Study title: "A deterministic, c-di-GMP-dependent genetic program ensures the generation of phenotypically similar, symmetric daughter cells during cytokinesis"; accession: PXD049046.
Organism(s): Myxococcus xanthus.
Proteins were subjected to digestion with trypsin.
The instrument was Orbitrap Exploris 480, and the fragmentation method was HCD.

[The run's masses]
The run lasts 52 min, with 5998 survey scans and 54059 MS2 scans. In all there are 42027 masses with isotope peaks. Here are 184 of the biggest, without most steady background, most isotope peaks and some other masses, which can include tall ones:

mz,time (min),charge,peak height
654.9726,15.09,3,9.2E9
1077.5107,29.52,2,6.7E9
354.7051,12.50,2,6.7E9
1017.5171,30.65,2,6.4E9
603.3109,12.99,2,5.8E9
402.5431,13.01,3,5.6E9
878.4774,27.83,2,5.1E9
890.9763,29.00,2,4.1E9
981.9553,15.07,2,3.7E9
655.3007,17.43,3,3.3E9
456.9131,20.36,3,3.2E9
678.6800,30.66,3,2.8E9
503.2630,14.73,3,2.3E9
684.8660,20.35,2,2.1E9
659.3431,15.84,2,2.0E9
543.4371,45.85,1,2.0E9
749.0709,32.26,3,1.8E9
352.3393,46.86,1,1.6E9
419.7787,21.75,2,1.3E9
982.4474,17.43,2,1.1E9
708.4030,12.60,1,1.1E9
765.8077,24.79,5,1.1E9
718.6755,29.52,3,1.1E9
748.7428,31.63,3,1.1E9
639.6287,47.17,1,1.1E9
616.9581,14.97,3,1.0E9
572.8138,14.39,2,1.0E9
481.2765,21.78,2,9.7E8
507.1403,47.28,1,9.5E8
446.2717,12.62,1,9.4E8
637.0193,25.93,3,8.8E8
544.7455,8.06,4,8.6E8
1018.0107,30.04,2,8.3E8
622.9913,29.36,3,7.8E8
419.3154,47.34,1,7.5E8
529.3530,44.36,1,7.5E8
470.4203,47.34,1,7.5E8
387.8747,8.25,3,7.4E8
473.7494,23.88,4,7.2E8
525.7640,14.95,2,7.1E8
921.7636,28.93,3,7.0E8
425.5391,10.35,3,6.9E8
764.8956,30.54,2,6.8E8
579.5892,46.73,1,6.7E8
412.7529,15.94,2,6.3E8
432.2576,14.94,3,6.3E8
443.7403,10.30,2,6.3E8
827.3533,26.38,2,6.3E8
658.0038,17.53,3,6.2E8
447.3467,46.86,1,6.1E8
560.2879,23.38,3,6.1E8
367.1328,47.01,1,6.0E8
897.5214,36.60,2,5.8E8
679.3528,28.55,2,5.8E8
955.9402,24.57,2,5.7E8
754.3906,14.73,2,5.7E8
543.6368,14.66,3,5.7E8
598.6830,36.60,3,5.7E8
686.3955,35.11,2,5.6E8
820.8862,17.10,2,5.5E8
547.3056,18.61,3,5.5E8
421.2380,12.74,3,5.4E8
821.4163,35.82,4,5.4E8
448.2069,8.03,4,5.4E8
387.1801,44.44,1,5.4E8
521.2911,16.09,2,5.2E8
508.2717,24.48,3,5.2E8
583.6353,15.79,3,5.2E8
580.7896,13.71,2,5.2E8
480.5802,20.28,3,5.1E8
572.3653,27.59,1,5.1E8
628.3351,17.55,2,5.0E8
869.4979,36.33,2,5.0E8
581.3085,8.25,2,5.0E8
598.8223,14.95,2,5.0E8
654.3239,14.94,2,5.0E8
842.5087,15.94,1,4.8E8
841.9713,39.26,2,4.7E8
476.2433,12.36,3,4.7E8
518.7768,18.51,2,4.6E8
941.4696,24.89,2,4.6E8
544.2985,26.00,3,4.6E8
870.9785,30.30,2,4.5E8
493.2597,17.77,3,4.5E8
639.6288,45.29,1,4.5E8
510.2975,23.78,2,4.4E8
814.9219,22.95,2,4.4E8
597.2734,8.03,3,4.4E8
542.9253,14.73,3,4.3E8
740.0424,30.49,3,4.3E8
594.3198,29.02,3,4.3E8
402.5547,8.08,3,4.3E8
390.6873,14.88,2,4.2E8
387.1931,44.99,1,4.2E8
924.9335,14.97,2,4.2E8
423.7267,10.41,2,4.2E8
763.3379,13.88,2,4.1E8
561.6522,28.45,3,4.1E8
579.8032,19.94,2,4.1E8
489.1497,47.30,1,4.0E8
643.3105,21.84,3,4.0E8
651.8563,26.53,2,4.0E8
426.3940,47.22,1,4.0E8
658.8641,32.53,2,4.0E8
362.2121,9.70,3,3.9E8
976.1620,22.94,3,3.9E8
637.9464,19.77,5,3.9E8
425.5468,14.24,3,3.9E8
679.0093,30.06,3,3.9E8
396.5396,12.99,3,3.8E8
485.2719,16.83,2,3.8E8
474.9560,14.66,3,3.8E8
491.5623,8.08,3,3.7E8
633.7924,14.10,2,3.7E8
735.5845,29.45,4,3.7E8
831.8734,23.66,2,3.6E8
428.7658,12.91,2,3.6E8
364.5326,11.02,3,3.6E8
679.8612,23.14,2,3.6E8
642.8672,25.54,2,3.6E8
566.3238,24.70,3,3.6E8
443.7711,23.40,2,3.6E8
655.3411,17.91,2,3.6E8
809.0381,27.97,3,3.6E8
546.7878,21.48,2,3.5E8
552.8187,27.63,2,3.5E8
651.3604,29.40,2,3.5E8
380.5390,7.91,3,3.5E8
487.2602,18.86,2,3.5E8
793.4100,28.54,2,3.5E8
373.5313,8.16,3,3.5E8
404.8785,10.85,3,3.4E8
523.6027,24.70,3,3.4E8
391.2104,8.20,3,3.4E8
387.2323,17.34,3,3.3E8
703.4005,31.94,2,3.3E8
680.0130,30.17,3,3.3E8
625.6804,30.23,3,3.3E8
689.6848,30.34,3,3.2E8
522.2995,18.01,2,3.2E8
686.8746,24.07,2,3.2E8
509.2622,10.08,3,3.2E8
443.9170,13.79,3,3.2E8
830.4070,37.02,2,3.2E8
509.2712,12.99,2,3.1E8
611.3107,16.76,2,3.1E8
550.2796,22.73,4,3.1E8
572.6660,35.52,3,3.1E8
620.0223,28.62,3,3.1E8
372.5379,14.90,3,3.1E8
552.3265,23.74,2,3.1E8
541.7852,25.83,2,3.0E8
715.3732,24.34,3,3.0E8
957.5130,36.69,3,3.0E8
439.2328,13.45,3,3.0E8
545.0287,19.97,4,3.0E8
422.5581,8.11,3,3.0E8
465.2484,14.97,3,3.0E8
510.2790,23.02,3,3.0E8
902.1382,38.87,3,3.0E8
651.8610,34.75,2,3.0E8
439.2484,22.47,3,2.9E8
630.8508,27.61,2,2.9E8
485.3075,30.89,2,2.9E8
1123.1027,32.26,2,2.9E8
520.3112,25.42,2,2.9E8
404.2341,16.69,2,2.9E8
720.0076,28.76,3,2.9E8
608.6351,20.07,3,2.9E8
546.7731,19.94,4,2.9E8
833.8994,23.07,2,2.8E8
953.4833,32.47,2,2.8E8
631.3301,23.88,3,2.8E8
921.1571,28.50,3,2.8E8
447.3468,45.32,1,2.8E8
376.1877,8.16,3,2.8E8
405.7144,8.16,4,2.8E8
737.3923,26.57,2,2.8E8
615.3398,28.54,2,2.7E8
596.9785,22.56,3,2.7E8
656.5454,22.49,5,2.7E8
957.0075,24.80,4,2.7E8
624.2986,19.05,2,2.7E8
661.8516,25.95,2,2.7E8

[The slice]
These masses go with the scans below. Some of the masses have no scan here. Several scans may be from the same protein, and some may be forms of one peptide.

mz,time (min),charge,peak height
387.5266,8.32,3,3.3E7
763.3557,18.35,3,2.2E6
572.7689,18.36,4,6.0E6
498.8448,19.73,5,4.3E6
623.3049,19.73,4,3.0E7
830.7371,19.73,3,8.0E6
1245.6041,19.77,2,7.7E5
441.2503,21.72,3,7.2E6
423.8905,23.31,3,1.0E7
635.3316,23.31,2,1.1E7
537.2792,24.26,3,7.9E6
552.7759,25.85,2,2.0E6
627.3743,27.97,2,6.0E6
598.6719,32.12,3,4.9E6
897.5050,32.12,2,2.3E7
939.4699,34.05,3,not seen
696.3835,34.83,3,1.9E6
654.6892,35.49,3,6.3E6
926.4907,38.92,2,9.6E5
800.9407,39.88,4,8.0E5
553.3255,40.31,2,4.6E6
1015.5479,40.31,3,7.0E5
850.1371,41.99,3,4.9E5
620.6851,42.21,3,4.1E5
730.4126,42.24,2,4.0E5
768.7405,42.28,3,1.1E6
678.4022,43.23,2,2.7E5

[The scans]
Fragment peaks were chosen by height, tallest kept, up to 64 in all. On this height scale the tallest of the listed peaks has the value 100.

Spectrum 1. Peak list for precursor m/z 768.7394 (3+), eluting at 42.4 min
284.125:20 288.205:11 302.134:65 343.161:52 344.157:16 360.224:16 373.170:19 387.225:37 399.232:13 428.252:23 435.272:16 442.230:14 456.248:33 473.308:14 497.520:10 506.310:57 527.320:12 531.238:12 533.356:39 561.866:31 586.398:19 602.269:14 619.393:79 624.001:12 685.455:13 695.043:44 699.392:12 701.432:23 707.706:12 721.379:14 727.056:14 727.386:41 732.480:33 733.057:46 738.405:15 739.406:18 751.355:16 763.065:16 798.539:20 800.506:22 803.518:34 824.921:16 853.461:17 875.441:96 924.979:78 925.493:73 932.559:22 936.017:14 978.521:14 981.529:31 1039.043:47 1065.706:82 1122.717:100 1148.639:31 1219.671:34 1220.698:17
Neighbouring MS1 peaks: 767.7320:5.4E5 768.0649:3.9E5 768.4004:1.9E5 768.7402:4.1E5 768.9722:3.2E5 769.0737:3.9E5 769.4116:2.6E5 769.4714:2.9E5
Assignments: 875.441 = y(16)^2; 619.393 = y(5); 924.979 = y(17)^2; 506.310 = y(4); 343.161 = b(4); 1039.043 = y(19)^2; 803.518 = y(7); 1219.671 = y(11); 456.248 = b(5); 732.480 = y(6); 1148.639 = y(10); 981.529 = y(18)^2; 428.252 = a(5); 932.559 = y(8); 763.065 = parent-NH3^3; 824.921 = y(15)^2; 751.355 = b(15)^2; 435.272 = y(3); 288.205 = y(2)
Possible sequences:
1. GGIDLVTDADKASEEALLAFIR: 0.99
Protein: Inositol-1-monophosphatase (HNV28_34535, A0A7Y4IQC2)
Probable second peptide in the scan: VSDIGPGLLVLLGVGK [z=2] - 302.134 = b(3); 360.224 = y(4); 473.308 = y(5); 586.398 = y(6); 1065.706 = y(11)

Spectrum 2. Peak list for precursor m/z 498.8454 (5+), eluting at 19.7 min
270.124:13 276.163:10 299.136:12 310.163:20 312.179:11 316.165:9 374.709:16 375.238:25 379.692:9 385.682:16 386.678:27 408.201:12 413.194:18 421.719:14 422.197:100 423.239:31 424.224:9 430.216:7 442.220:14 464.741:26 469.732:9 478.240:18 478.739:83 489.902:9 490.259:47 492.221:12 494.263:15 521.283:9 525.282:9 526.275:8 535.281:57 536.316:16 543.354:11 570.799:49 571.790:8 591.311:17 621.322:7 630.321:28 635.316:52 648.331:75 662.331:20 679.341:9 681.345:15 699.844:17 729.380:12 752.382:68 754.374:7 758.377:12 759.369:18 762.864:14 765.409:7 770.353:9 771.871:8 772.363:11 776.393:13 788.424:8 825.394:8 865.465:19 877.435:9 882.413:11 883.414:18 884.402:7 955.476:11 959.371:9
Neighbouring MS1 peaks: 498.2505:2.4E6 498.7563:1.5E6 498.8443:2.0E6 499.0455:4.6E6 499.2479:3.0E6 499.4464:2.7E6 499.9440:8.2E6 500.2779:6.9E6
Assignments: 422.197 = b(7)^2; 478.739 = b(8)^2; 648.331 = y(6); 535.281 = b(9)^2; 635.316 = b(11)^2; 570.799 = b(10)^2; 490.259 = y(4); 630.321 = y(6)-H2O; 386.678 = b(6)^2; 375.238 = y(3); 413.194 = b(7)-H2O^2; 759.369 = y(7)-NH3; 591.311 = y(5); 699.844 = b(12)^2; 762.864 = b(14)-H2O^2; 776.393 = y(7); 758.377 = y(7)-H2O; 469.732 = b(8)-H2O^2; 877.435 = y(8); 379.692 = y(7)-H2O^2; 771.871 = b(14)^2; 526.275 = b(9)-H2O^2; 430.216 = y(8)-H2O^2
Possible sequences:
1. ERHPDHAILAEESGATQGTDSLR: 0.99
Protein: Inositol-1-monophosphatase (HNV28_34535, A0A7Y4IQC2)
Probable second peptide in the scan: LGYGIMDAR [z=2] - 492.221 = y(4); 662.331 = y(6); 825.394 = y(7); 882.413 = y(8)

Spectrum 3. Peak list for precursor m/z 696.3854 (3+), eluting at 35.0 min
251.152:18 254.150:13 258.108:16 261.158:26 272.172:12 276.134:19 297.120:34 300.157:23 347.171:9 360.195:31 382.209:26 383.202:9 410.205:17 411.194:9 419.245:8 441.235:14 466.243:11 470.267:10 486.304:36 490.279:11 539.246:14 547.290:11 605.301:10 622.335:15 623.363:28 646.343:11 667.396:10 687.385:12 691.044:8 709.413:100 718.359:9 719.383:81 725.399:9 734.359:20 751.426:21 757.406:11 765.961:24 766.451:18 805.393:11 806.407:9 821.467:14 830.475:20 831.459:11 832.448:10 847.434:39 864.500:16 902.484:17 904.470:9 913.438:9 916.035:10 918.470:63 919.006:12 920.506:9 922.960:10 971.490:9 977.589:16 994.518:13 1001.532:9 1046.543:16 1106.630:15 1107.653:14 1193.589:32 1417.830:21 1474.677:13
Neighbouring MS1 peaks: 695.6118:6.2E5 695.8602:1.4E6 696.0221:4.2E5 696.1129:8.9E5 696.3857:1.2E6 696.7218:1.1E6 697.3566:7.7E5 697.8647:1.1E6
Assignments: 709.413 = y(12)^2; 486.304 = y(4); 297.120 = b(3)-H2O; 623.363 = y(5); 765.961 = y(13)^2; 300.157 = internal-GLE; 1417.830 = y(12); 751.426 = y(6); 830.475 = y(14)^2; 410.205 = b(4)-H2O; 258.108 = b(2); 977.589 = y(8); 864.500 = y(7); 1106.630 = y(9); 539.246 = b(5)-H2O; 441.235 = internal-ELPT; 821.467 = y(14)-H2O^2
Possible sequences:
1. EQGLELPTLELLQHPTIR: 0.99
Protein: Non-ribosomal peptide synthetase (MXAN_3618, Q1D6B8)
Probable second peptide in the scan: FLLTPGGHPPTLPFENNDLPGVYAGR [z=4] - 261.158 = b(2); 466.243 = y(4); 622.335 = y(6); 719.383 = y(7); 920.506 = b(9)

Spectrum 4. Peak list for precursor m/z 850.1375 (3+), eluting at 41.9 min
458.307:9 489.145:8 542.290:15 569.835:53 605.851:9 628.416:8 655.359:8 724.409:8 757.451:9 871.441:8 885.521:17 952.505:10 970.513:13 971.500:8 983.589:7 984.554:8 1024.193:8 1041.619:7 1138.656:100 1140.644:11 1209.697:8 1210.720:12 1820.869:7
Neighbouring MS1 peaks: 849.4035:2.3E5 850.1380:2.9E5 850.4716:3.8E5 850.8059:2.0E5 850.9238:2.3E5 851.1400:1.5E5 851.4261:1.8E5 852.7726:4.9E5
Assignments: 1138.656 = y(11); 569.835 = y(11)^2; 885.521 = y(8); 542.290 = b(5); 970.513 = b(9); 952.505 = b(9)-H2O; 757.451 = y(7); 458.307 = y(4); 871.441 = b(8); 655.359 = b(6); 628.416 = y(6); 724.409 = y(14)-H2O^2; 1209.697 = y(12); 1041.619 = y(10)
Possible sequences:
1. IELGEIESVLQQAPGVQEAVVLAR: 0.90
Protein: Non-ribosomal peptide synthetase (MXAN_3618, Q1D6B8)

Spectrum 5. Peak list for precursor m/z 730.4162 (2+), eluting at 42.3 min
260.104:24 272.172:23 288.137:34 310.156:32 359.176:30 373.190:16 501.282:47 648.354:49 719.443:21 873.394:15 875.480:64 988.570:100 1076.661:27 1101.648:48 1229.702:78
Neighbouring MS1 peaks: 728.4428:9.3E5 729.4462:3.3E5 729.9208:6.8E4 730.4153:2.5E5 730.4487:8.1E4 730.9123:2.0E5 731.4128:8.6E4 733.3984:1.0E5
Assignments: 988.570 = y(6); 1229.702 = y(9); 875.480 = y(5); 648.354 = y(3); 1101.648 = y(7); 501.282 = y(2); 288.137 = b(3); 359.176 = b(4); 260.104 = internal-MGA; 373.190 = internal-MGAI
Possible sequences:
1. VMGAILNLFK[+226.0776]K: 0.80
2. VMGAILNLFKK[+226.0776]: 0.05
The fragments leave the site open.
Protein: Zf-TFIIB domain-containing protein (HNV28_30685, A0A7Y4JJ79)

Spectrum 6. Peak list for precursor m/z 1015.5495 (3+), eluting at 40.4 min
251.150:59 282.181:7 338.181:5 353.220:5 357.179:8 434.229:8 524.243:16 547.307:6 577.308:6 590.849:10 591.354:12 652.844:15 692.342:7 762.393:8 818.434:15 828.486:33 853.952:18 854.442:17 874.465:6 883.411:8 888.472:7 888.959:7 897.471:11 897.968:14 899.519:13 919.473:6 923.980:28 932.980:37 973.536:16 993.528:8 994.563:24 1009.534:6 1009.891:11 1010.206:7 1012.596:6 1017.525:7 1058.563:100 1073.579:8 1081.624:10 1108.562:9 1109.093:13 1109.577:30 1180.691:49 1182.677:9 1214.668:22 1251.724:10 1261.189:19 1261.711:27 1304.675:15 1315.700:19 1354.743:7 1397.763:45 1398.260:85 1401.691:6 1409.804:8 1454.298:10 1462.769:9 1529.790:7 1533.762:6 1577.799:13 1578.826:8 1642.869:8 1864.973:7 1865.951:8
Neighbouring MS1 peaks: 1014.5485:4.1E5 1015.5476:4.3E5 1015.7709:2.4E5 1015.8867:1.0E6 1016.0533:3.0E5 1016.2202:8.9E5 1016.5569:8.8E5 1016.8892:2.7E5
Assignments: 1398.260 = y(28)^2 iso1; 251.150 = b(2); 1180.691 = y(12); 1397.763 = y(28)^2; 932.980 = b(18)^2; 828.486 = y(8); 923.980 = b(18)-H2O^2; 1261.189 = y(25)^2; 853.952 = b(16)^2; 524.243 = b(5); 818.434 = b(15)^2; 897.968 = b(17)^2 iso1; 899.519 = y(9); 1109.093 = b(22)^2; 591.354 = y(12)^2 iso1; 897.471 = b(17)^2; 1009.891 = parent-NH3^3; 590.849 = y(12)^2; 1251.724 = y(13); 1081.624 = y(22)^2; 1454.298 = y(29)^2; 434.229 = y(4); 883.411 = b(8); 1073.579 = b(21)^2; 1409.804 = y(15); 1864.973 = b(18); 888.472 = b(17)-H2O^2; 888.959 = b(17)-NH3^2; 282.181 = internal-PAL; 1009.534 = parent-H2O^3; 547.307 = y(5); 1012.596 = y(10); 338.181 = b(3); 353.220 = internal-APAL
Possible sequences:
1. HISGEPFDVLRGDVIASAPALAPALLSEAK: 0.90
Protein: Inositol-1-monophosphatase (HNV28_34535, A0A7Y4IQC2)
Probable second peptide in the scan: VLLQDFTGVPAVVDLAAM[+15.9949]R [z=2] - 692.342 = y(6); 874.465 = b(8); 973.536 = b(9); 1058.563 = y(10); 1315.700 = y(13); 1462.769 = y(14); 1577.799 = y(15)

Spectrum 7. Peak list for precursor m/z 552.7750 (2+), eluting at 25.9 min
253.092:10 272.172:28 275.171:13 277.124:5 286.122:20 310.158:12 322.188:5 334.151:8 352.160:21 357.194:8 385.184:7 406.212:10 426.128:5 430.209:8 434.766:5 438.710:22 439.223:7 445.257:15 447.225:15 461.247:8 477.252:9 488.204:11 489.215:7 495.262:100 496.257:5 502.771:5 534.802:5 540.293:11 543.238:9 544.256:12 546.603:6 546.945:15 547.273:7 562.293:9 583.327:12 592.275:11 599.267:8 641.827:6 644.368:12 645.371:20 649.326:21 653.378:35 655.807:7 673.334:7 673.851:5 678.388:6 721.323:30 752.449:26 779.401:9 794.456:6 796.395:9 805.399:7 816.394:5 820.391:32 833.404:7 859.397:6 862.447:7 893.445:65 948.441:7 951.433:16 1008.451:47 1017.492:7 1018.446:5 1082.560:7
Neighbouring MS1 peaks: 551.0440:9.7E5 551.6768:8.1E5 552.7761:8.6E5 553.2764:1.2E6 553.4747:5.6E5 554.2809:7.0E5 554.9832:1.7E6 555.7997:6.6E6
Assignments: 893.445 = y(9); 438.710 = y(9)-NH3^2; 649.326 = y(7); 447.225 = y(9)^2; 544.256 = parent-NH3^2; 796.395 = y(8); 562.293 = y(6); 461.247 = y(5); 859.397 = b(9)
Possible sequences:
1. PNPFSTASGAR: 0.99
Protein: Non-ribosomal peptide synthetase (MXAN_3618, Q1D6B8)

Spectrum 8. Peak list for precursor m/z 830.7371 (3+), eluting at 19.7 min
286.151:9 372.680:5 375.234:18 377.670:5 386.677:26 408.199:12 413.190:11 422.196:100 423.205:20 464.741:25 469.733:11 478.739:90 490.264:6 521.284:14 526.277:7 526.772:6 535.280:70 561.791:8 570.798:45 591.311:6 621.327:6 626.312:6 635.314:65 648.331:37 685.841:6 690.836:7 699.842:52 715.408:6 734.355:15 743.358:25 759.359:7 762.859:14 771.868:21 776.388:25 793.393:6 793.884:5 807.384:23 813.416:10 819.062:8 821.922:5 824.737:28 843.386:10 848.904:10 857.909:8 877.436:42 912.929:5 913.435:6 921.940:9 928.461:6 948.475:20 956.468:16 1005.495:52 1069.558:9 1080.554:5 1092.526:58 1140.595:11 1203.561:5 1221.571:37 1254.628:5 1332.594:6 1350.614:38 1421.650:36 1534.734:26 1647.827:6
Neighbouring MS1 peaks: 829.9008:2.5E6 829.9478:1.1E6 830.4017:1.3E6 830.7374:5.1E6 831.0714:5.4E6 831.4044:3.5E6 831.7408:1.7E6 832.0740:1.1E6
The same neutral mass as scan 2, at another charge and at about the same time. Shared peaks include that scan's b(12)^2, b(14)^2, y(3), y(4), y(5), y(6), y(7) and y(8).
Assignments: 422.196 = b(7)^2; 478.739 = b(8)^2; 535.280 = b(9)^2; 635.314 = b(11)^2; 1092.526 = y(11); 699.842 = b(12)^2; 1005.495 = y(10); 570.798 = b(10)^2; 877.436 = y(8); 1350.614 = y(13); 1221.571 = y(12); 648.331 = y(6); 1421.650 = y(14); 824.737 = parent-H2O^3; 1534.734 = y(15); 386.677 = b(6)^2; 743.358 = b(13)^2; 776.388 = y(7); 807.384 = b(15)^2; 771.868 = b(14)^2; 423.205 = b(3); 948.475 = y(9); 375.234 = y(3); 956.468 = b(8); 734.355 = b(13)-H2O^2; 762.859 = b(14)-H2O^2; 413.190 = b(7)-H2O^2; 469.733 = b(8)-H2O^2; 1140.595 = b(10); 843.386 = b(7); 848.904 = b(16)-H2O^2; 921.940 = b(17)^2; 1069.558 = b(9); 286.151 = b(2); 561.791 = b(10)-H2O^2; 857.909 = b(16)^2; 690.836 = b(12)-H2O^2; 759.359 = y(7)-NH3; 526.277 = b(9)-H2O^2; 928.461 = y(18)^2; 626.312 = b(11)-H2O^2; 913.435 = b(17)-H2O^2 iso1; 526.772 = b(9)-NH3^2; 1647.827 = y(16); 591.311 = y(5); 490.264 = y(4); 1332.594 = y(13)-H2O; 1203.561 = y(12)-H2O; 377.670 = b(6)-H2O^2; 912.929 = b(17)-H2O^2
Possible sequences:
1. ERHPDHAILAEESGATQGTDSLR: 0.99
Protein: Inositol-1-monophosphatase (HNV28_34535, A0A7Y4IQC2)

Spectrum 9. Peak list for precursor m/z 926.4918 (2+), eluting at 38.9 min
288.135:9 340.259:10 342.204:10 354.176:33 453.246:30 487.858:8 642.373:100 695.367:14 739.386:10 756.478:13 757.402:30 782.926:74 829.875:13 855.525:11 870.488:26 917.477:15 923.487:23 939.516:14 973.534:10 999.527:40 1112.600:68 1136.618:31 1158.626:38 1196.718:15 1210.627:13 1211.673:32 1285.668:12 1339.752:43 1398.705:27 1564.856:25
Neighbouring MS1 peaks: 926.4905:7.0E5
Assignments: 642.373 = y(5); 782.926 = y(13)^2; 1112.600 = y(9); 1339.752 = y(11); 999.527 = y(8); 354.176 = internal-PQQ; 1211.673 = y(10); 757.402 = y(6); 453.246 = internal-PQQV; 870.488 = y(7); 1564.856 = y(13); 917.477 = parent-H2O^2; 1210.627 = b(10); 739.386 = y(6)-H2O; 342.204 = internal-VLE; 288.135 = b(2)
Possible sequences:
1. WTPQQVLELDPAWLR: 0.99
Protein: Dipeptidyl-peptidase (BHS09_11970, A0AAE6KRY0)

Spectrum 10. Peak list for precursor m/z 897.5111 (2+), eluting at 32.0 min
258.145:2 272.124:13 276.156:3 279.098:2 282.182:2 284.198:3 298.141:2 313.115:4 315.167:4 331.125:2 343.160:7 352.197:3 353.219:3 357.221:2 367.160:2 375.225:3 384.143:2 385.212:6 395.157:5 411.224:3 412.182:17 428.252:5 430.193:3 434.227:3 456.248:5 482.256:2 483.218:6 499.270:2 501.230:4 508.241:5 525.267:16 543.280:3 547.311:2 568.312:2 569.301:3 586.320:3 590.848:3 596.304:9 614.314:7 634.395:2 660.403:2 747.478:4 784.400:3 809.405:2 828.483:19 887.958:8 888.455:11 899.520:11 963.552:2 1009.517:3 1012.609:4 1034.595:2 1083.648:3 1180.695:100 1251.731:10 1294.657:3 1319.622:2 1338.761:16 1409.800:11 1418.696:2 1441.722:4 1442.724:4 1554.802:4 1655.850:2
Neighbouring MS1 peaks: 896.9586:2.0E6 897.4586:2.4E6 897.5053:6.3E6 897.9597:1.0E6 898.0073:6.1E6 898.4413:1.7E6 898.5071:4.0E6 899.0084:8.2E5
Relative to scan 6, this peptide measures about 1250.62 Da lighter. Recurring here: scan 6's y(5), y(8), y(9), y(10), y(12), y(12)^2, y(13) and y(15).
Assignments: 1180.695 = y(12); 828.483 = y(8); 525.267 = b(6)-H2O; 1338.761 = y(14); 272.124 = b(3); 899.520 = y(9); 1409.800 = y(15); 1251.731 = y(13); 596.304 = b(7)-H2O; 614.314 = b(7); 385.212 = b(4); 456.248 = b(5); 428.252 = a(5); 1012.609 = y(10); 353.219 = internal-APAL; 543.280 = b(6); 1083.648 = y(11); 284.198 = internal-VIA; 590.848 = y(12)^2; 434.227 = y(4); 586.320 = a(7); 547.311 = y(5); 660.403 = y(6); 282.182 = internal-PAL
Possible sequences:
1. GDVIASAPALAPALLSEAK: 0.90
Protein: Inositol-1-monophosphatase (HNV28_34535, A0A7Y4IQC2)
Probable second peptide in the scan: HTIFGEVLSGYDVVEK [z=2] - 276.156 = y(2); 352.197 = b(3); 375.225 = y(3); 499.270 = b(4); 784.400 = b(7); 809.405 = y(7); 1009.517 = y(9); 1294.657 = y(12); 1319.622 = b(12); 1418.696 = b(13); 1441.722 = y(13); 1554.802 = y(14); 1655.850 = y(15)

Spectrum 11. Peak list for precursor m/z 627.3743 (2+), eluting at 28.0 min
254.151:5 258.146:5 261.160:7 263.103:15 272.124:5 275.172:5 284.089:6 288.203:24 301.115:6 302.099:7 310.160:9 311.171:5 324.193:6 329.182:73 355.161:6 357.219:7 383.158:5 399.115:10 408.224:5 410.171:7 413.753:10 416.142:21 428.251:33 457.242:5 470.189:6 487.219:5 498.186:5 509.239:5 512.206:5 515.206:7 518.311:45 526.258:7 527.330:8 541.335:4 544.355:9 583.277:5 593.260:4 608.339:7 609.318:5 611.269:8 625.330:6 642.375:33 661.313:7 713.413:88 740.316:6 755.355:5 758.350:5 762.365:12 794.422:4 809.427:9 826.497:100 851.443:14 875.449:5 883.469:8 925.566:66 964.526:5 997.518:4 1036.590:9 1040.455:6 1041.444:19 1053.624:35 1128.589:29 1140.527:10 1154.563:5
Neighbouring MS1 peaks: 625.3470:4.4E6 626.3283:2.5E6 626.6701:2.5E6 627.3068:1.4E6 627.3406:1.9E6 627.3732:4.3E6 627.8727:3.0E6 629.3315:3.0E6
Assignments: 826.497 = y(5); 713.413 = y(4); 329.182 = b(3); 925.566 = y(6); 1053.624 = y(7); 428.251 = b(4); 642.375 = y(3); 288.203 = y(2); 413.753 = y(5)^2; 1036.590 = y(7)-NH3; 311.171 = b(3)-H2O; 541.335 = b(5)
Possible sequences:
1. SIQVIAK[+226.0776]LR: 0.90
Protein: Non-ribosomal peptide synthetase (MXAN_3618, Q1D6B8)

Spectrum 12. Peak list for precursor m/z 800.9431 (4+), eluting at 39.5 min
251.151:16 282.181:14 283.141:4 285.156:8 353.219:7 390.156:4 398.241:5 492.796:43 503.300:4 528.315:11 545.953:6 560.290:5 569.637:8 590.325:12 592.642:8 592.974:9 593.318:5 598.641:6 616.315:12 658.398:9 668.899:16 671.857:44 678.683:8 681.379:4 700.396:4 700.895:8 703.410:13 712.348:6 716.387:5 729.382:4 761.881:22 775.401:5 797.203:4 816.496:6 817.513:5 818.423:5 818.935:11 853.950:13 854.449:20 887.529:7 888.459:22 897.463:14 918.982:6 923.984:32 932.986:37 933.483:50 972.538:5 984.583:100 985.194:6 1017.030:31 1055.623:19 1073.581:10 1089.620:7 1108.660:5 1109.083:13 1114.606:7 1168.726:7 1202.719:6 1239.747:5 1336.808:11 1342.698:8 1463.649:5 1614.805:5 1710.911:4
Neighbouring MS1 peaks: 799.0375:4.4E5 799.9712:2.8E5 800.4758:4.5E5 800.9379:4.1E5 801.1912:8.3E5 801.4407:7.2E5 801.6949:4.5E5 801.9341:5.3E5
Against scan 6, the neutral mass is about 156.12 Da heavier. Recurring here: that scan's b(2), b(15)^2, b(16)^2, b(17)^2, b(18)^2, b(21)^2 and b(22)^2. Shifted by that mass: that scan's y(5) to 703.410 (y(6) here), y(8) to 984.583 (y(9) here), y(9) to 1055.623 (y(10) here), y(10) to 1168.726 (y(11) here), y(12) to 1336.808 (y(13) here).
Assignments: 984.583 = y(9); 933.483 = b(18)^2 iso1; 492.796 = y(9)^2; 932.986 = b(18)^2; 923.984 = b(18)-H2O^2; 1017.030 = b(20)^2; 888.459 = b(17)-H2O^2; 761.881 = b(14)^2; 854.449 = b(16)^2 iso1; 1055.623 = y(10); 668.899 = y(13)^2; 251.151 = b(2); 897.463 = b(17)^2; 282.181 = internal-PAL; 1109.083 = b(22)^2; 853.950 = b(16)^2; 703.410 = y(6); 590.325 = y(5); 1336.808 = y(13); 528.315 = y(10)^2; 1073.581 = b(21)^2; 569.637 = b(16)^3; 1168.726 = y(11); 353.219 = internal-APAL; 887.529 = y(8); 545.953 = b(15)^3; 712.348 = b(13)^2; 816.496 = y(7); 598.641 = b(17)^3; 1239.747 = y(12); 818.423 = b(15)^2; 503.300 = y(4)
Possible sequences:
1. HISGEPFDVLRGDVIASAPALAPALLSEAKR: 0.99
Protein: Inositol-1-monophosphatase (HNV28_34535, A0A7Y4IQC2)

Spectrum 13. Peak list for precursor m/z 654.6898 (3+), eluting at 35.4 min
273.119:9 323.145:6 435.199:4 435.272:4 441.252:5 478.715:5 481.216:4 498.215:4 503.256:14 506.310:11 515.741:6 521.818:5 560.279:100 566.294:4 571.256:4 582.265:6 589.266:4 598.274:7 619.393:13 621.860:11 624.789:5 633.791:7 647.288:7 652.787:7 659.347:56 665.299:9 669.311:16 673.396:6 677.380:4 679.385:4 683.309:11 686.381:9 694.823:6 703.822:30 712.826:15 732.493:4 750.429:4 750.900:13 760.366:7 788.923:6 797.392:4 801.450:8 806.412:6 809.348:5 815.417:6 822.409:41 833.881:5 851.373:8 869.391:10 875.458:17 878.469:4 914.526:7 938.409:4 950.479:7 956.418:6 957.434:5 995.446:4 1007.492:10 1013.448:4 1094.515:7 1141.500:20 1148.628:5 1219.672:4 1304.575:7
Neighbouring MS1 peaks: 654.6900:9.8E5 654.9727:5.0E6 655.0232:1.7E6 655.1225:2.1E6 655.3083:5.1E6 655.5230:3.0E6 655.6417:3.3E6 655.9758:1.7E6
Relative to scan 1, this peptide measures about 342.15 Da lighter. Recurring here: that scan's y(3), y(4), y(5), y(10), y(11) and y(16)^2.
Assignments: 875.458 = y(16)^2; 619.393 = y(5); 506.310 = y(4); 1148.628 = y(10); 1219.672 = y(11); 435.272 = y(3)
Possible sequences:
1. LVTDADKASEEALLAFIR: 0.85
Protein: Inositol-1-monophosphatase (HNV28_34535, A0A7Y4IQC2)

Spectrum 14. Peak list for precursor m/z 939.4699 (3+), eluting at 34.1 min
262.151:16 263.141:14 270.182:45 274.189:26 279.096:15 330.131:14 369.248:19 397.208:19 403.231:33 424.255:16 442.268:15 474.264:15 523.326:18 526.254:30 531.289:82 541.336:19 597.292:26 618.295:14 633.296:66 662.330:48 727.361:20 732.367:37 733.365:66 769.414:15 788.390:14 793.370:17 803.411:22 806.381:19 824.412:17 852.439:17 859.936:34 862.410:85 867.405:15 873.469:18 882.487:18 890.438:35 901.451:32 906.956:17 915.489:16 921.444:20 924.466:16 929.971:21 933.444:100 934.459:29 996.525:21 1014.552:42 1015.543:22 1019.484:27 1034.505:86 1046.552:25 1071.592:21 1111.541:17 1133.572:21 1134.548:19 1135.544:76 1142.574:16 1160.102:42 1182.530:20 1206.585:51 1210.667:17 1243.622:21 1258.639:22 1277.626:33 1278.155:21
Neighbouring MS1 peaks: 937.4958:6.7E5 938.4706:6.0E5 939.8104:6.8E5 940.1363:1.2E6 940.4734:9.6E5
Assignments: 933.444 = y(9); 1034.505 = y(10); 862.410 = y(8); 531.289 = y(5); 1135.544 = y(11); 733.365 = y(7); 1206.585 = y(12); 662.330 = y(6); 270.182 = b(3); 1014.552 = b(11); 1277.626 = y(13); 403.231 = y(3); 901.451 = b(10); 526.254 = internal-PVAEE; 274.189 = y(2); 597.292 = internal-PVAEEA; 996.525 = b(11)-H2O; 369.248 = b(4); 541.336 = b(6); 397.208 = internal-PVAE; 523.326 = b(6)-H2O; 873.469 = a(10); 1210.667 = b(13); 474.264 = y(4); 330.131 = internal-AEE
Possible sequences:
1. VAVVTAGTSDIPVAEEAATTAEAMGAEVR: 0.99
Protein: Phosphoribosyl amino imidizole carboxylase-like protein (Q8VQZ2)

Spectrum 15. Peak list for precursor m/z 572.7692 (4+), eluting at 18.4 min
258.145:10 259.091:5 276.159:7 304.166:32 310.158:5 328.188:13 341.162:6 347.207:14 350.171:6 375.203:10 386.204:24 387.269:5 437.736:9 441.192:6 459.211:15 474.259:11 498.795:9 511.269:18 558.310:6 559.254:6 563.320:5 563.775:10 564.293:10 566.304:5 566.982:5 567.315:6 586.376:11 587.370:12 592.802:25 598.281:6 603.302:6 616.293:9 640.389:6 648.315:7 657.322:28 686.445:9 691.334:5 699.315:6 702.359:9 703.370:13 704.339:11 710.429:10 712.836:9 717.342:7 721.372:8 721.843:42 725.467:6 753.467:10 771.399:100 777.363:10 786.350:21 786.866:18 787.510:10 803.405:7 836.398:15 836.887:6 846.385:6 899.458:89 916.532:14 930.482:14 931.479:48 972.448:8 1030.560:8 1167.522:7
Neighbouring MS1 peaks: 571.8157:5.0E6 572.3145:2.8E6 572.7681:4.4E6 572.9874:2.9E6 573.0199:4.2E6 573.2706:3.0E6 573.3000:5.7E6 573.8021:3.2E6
Assignments: 721.843 = y(11)^2; 657.322 = y(10)^2; 592.802 = y(9)^2; 511.269 = y(8)^2; 777.363 = y(12)-H2O^2; 258.145 = y(2)-H2O; 712.836 = y(11)-H2O^2; 437.736 = y(7)^2; 616.293 = b(6); 972.448 = y(16)^2; 276.159 = y(2); 648.315 = y(10)-H2O^2; 717.342 = b(7); 598.281 = b(6)-H2O; 350.171 = b(7)-H2O^2; 836.887 = y(13)^2; 846.385 = b(8); 691.334 = y(17)^3
Possible sequences:
1. TDKPSSTEEEYFAREEIEK: 0.99
Protein: Zf-TFIIB domain-containing protein (HNV28_30685, A0A7Y4JJ79)
Probable second peptide in the scan: LVDIVEPTEK [z=2] - 328.188 = b(3); 474.259 = y(4); 603.302 = y(5); 930.482 = y(8)

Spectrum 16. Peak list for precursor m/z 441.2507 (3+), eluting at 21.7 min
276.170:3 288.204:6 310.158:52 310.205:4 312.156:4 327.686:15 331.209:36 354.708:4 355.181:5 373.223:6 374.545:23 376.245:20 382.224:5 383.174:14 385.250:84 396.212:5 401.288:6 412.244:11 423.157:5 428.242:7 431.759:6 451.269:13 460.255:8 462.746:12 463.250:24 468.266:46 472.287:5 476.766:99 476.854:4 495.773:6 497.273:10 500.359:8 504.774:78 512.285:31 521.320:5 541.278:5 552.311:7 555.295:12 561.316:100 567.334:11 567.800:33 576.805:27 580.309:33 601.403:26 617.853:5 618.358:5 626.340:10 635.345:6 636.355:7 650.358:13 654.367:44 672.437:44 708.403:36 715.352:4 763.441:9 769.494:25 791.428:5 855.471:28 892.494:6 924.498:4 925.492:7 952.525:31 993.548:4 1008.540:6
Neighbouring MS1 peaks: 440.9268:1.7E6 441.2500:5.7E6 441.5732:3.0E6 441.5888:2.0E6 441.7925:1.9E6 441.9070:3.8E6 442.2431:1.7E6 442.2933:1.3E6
Assignments: 561.316 = y(8)^2; 504.774 = y(7)^2; 468.266 = y(4); 654.367 = y(6); 331.209 = y(3); 374.545 = y(8)^3; 327.686 = y(6)^2; 555.295 = internal-IK[+226.0776]S; 567.334 = y(5); 552.311 = y(8)-H2O^2; 636.355 = y(6)-H2O; 1008.540 = y(7); 495.773 = y(7)-H2O^2; 618.358 = y(9)^2 iso1; 617.853 = y(9)^2; 541.278 = internal-K[+226.0776]SV
Possible sequences:
1. SLIK[+226.0776]SVHVGR: 0.90
Protein: Ribosomal protein L11 methyltransferase (prmA, Q1DD74)

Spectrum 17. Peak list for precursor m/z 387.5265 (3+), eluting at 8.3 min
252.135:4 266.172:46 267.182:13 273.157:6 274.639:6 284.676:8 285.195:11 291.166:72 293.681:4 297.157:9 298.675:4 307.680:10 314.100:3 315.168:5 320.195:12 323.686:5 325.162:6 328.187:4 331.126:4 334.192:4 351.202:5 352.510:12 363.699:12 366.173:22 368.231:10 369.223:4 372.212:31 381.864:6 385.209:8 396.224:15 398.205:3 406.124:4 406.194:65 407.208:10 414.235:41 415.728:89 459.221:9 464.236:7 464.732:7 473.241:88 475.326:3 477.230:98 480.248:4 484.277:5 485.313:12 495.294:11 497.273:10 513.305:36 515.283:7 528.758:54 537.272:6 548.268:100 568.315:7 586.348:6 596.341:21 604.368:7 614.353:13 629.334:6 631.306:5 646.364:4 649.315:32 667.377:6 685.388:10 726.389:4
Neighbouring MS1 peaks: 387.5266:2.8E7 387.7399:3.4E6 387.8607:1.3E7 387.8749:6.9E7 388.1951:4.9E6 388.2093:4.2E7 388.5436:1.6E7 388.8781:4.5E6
Assignments: 415.728 = y(7)^2; 473.241 = y(8)^2; 528.758 = y(9)-NH3^2; 266.172 = y(4)^2; 372.212 = y(6)^2; 363.699 = y(6)-NH3^2; 464.732 = y(8)-NH3^2; 464.236 = y(8)-H2O^2; 629.334 = y(5)-NH3; 537.272 = y(9)^2; 323.686 = y(5)^2; 331.126 = b(3); 646.364 = y(5); 726.389 = y(6)-NH3; 314.100 = b(3)-NH3
Possible sequences:
1. SQDSPDSLRR: 0.99
Protein: Inositol-1-monophosphatase (HNV28_34535, A0A7Y4IQC2)
Probable second peptide in the scan: GKVEVTAADGSK [z=3] - 285.195 = b(3); 291.166 = y(3); 406.194 = y(4); 414.235 = b(4); 477.230 = y(5); 513.305 = b(5); 548.268 = y(6); 614.353 = b(6); 649.315 = y(7); 685.388 = b(7)

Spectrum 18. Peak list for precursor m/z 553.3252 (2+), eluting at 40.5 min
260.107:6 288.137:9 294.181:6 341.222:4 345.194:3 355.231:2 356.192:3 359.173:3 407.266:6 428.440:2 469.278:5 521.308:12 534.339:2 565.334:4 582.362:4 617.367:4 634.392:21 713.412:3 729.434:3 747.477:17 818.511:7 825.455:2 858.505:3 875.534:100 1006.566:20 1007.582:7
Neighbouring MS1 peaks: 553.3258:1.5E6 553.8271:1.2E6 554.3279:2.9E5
Assignments: 875.534 = y(8); 634.392 = y(5); 1006.566 = y(9); 747.477 = y(6); 521.308 = y(4); 288.137 = b(3); 818.511 = y(7); 260.107 = internal-MGA; 407.266 = y(3); 294.181 = y(2); 617.367 = y(5)-NH3; 359.173 = b(4); 858.505 = y(8)-NH3; 355.231 = internal-GAIL
Possible sequences:
1. VMGAILNLFK: 0.99
Protein: Zf-TFIIB domain-containing protein (HNV28_30685, A0A7Y4JJ79)

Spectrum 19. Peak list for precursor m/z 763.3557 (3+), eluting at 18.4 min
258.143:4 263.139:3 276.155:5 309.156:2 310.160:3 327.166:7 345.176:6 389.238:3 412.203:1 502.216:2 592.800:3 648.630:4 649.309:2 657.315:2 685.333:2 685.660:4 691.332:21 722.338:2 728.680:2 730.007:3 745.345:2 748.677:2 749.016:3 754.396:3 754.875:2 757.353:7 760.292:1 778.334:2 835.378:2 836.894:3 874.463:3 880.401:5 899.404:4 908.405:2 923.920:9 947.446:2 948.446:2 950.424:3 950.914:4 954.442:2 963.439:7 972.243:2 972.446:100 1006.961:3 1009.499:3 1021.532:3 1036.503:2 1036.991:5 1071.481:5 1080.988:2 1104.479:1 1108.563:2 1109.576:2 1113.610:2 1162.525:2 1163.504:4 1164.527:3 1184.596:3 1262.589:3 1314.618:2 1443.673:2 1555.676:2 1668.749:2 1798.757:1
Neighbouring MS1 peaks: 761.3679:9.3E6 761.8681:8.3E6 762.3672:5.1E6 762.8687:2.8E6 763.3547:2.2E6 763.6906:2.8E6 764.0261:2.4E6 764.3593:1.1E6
The same neutral mass as scan 15, at another charge and at about the same time. Recurring here: scan 15's y(2), y(9)^2, y(10)^2, y(13)^2, y(16)^2 and y(17)^3.
Assignments: 972.446 = y(16)^2; 691.332 = y(17)^3; 923.920 = y(15)^2; 757.353 = parent-H2O^3; 327.166 = b(3)-H2O; 963.439 = y(16)-H2O^2; 345.176 = b(3); 276.155 = y(2); 880.401 = y(14)^2; 1071.481 = b(18)^2; 648.630 = y(16)^3; 258.143 = y(2)-H2O; 592.800 = y(9)^2; 836.894 = y(13)^2; 389.238 = y(3); 1184.596 = y(9); 950.424 = b(16)^2; 1006.961 = b(17)^2; 874.463 = y(7); 1021.532 = y(8); 1036.503 = y(17)^2; 657.315 = y(10)^2; 502.216 = internal-PSSTE; 1104.479 = b(10)
Possible sequences:
1. TDKPSSTEEEYFAREEIEK: 0.99
Protein: Zf-TFIIB domain-containing protein (HNV28_30685, A0A7Y4JJ79)

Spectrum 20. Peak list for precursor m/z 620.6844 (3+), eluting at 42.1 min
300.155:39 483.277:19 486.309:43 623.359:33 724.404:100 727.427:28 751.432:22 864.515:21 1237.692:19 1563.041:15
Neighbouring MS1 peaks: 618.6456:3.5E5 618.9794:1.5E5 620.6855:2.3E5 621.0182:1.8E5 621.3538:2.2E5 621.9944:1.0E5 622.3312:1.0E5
Assignments: 724.404 = y(12)^2; 486.309 = y(4); 300.155 = b(3); 623.359 = y(5); 751.432 = y(6); 864.515 = y(7); 1237.692 = b(11)
Possible sequences:
1. GLELPIMELLQHPTIR: 0.90
Protein: Non-ribosomal peptide synthetase (MXAN_3618, Q1D6B8)

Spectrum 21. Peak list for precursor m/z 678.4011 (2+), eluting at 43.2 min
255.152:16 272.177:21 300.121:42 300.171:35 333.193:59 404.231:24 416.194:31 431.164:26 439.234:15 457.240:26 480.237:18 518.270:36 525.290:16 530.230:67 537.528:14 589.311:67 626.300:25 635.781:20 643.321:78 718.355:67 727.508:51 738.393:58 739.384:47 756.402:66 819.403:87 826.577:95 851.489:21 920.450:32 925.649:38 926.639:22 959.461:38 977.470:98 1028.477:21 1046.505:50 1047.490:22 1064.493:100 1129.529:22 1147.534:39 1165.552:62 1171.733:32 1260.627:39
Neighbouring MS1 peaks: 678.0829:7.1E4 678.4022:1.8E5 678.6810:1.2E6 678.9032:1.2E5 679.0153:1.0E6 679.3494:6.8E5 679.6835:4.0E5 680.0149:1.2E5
Assignments: 826.577 = y(8); 530.230 = b(5); 727.508 = y(7); 300.121 = b(3); 925.649 = y(9); 1171.733 = y(11); 431.164 = b(4)
Possible sequences:
1. SPDMVVGLLAILK: 0.90
Protein: Non-ribosomal peptide synthetase (MXAN_3618, Q1D6B8)
Probable second peptide in the scan: INTQWLLTSGTTEANAWK [z=3] - 333.193 = y(2); 404.231 = y(3); 457.240 = b(4); 589.311 = y(5); 643.321 = b(5); 718.355 = y(6); 756.402 = b(6); 819.403 = y(7); 920.450 = y(8); 977.470 = y(9); 1165.552 = y(11)

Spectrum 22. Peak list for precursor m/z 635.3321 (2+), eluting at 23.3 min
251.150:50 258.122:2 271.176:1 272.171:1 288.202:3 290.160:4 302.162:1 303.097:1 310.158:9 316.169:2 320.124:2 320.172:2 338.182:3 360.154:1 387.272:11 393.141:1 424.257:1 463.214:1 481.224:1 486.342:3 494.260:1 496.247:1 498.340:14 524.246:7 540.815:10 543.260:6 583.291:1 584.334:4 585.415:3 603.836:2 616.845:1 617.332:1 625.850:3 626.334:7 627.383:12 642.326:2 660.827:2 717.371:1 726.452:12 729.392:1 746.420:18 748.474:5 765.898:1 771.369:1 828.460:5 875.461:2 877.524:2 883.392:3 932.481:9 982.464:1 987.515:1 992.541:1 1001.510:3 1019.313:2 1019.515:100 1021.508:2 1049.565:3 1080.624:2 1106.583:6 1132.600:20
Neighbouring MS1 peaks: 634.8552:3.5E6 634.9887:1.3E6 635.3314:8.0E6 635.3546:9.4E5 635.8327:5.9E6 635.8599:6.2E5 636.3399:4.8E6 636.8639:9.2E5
Relative to scan 6, this peptide measures about 1774.98 Da lighter. The peaks in common include scan 6's b(2), b(3), b(5) and b(8).
Assignments: 1019.515 = y(9); 251.150 = b(2); 1132.600 = y(10); 746.420 = y(6); 387.272 = y(3); 932.481 = y(8); 524.246 = b(5); 883.392 = b(8); 288.202 = y(2); 338.182 = b(3); 1001.510 = y(9)-H2O; 875.461 = y(7); 320.172 = b(3)-H2O; 496.247 = a(5); 360.154 = internal-PFD; 729.392 = y(6)-NH3; 271.176 = y(2)-NH3; 982.464 = b(9)
Possible sequences:
1. HISGEPFDVLR: 0.99
Protein: Inositol-1-monophosphatase (HNV28_34535, A0A7Y4IQC2)

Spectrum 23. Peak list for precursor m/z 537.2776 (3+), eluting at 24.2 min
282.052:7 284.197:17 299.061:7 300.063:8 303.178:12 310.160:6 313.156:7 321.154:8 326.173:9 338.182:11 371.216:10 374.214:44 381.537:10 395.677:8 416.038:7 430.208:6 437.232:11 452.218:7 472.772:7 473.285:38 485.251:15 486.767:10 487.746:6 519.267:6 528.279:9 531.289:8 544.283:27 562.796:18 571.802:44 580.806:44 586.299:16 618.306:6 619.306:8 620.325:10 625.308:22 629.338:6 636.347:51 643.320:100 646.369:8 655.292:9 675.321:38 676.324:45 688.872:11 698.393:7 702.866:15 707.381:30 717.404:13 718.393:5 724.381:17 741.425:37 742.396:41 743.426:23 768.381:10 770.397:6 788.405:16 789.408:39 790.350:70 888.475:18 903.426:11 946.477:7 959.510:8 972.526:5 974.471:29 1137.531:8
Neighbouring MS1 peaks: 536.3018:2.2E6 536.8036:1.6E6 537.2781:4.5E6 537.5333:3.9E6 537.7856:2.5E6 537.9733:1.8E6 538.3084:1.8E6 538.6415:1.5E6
Assignments: 790.350 = b(8); 636.347 = y(6); 374.214 = y(4); 675.321 = b(7); 473.285 = y(5); 707.381 = y(7); 974.471 = b(10); 544.283 = b(6); 303.178 = y(3); 903.426 = b(9); 395.677 = b(8)^2; 1137.531 = b(11); 452.218 = b(9)^2; 946.477 = a(10); 487.746 = b(10)^2; 310.160 = y(6)-NH3^2
Possible sequences:
1. RTGSAAMDLAYVAAGR: 0.99
Protein: Inositol-1-monophosphatase (HNV28_34535, A0A7Y4IQC2)

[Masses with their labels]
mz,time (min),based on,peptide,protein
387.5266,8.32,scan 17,SQDSPDSLRR,Inositol-1-monophosphatase (A0A7Y4IQC2)
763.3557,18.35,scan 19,TDKPSSTEEEYFAREEIEK,Zf-TFIIB domain-containing protein (A0A7Y4JJ79)
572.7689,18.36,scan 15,TDKPSSTEEEYFAREEIEK,Zf-TFIIB domain-containing protein (A0A7Y4JJ79)
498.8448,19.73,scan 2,ERHPDHAILAEESGATQGTDSLR,Inositol-1-monophosphatase (A0A7Y4IQC2)
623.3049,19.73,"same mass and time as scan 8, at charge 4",ERHPDHAILAEESGATQGTDSLR,Inositol-1-monophosphatase (A0A7Y4IQC2)
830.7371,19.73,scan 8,ERHPDHAILAEESGATQGTDSLR,Inositol-1-monophosphatase (A0A7Y4IQC2)
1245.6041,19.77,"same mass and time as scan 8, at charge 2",ERHPDHAILAEESGATQGTDSLR,Inositol-1-monophosphatase (A0A7Y4IQC2)
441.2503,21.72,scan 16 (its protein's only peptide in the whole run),SLIK[+226.0776]SVHVGR,prmA (rests on one peptide)
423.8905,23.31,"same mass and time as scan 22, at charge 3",HISGEPFDVLR,Inositol-1-monophosphatase (A0A7Y4IQC2)
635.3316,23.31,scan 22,HISGEPFDVLR,Inositol-1-monophosphatase (A0A7Y4IQC2)
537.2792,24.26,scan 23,RTGSAAMDLAYVAAGR,Inositol-1-monophosphatase (A0A7Y4IQC2)
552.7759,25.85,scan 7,PNPFSTASGAR,Non-ribosomal peptide synthetase (Q1D6B8)
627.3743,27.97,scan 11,SIQVIAK[+226.0776]LR,Non-ribosomal peptide synthetase (Q1D6B8)
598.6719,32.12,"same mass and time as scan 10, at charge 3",GDVIASAPALAPALLSEAK,Inositol-1-monophosphatase (A0A7Y4IQC2)
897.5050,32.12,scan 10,GDVIASAPALAPALLSEAK,Inositol-1-monophosphatase (A0A7Y4IQC2)
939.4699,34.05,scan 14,VAVVTAGTSDIPVAEEAATTAEAMGAEVR,Phosphoribosyl amino imidizole carboxylase-like protein (Q8VQZ2)
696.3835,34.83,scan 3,EQGLELPTLELLQHPTIR,Non-ribosomal peptide synthetase (Q1D6B8)
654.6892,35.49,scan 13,LVTDADKASEEALLAFIR,Inositol-1-monophosphatase (A0A7Y4IQC2)
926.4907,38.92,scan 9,WTPQQVLELDPAWLR,Dipeptidyl-peptidase (A0AAE6KRY0)
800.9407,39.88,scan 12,HISGEPFDVLRGDVIASAPALAPALLSEAKR,Inositol-1-monophosphatase (A0A7Y4IQC2)
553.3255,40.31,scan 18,VMGAILNLFK,Zf-TFIIB domain-containing protein (A0A7Y4JJ79)
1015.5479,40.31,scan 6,HISGEPFDVLRGDVIASAPALAPALLSEAK,Inositol-1-monophosphatase (A0A7Y4IQC2)
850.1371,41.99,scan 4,IELGEIESVLQQAPGVQEAVVLAR,Non-ribosomal peptide synthetase (Q1D6B8)
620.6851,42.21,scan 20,GLELPIMELLQHPTIR,Non-ribosomal peptide synthetase (Q1D6B8)
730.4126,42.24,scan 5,VMGAILNLFK[+226.0776]K (site uncertain),Zf-TFIIB domain-containing protein (A0A7Y4JJ79)
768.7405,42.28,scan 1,GGIDLVTDADKASEEALLAFIR,Inositol-1-monophosphatase (A0A7Y4IQC2)
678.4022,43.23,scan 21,SPDMVVGLLAILK,Non-ribosomal peptide synthetase (Q1D6B8)

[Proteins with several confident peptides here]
- Scans 1, 2, 6, 8, 10, 12, 13, 17, 22 and 23: 9 peptides of Inositol-1-monophosphatase (HNV28_34535, A0A7Y4IQC2). These scans cover residues 2-11, 38-82, 186-201 and 231-261 of its 273 residues.
- Scans 3, 4, 7, 11, 20 and 21: 6 peptides of Non-ribosomal peptide synthetase (MXAN_3618, Q1D6B8). These scans cover residues 567-579, 917-940, 1062-1088, 1942-1952 and 3199-3214 of its 4567 residues.
- Scans 5, 15, 18 and 19: 3 peptides of Zf-TFIIB domain-containing protein (HNV28_30685, A0A7Y4JJ79). These scans cover residues 6-24 and 100-110 of its 111 residues.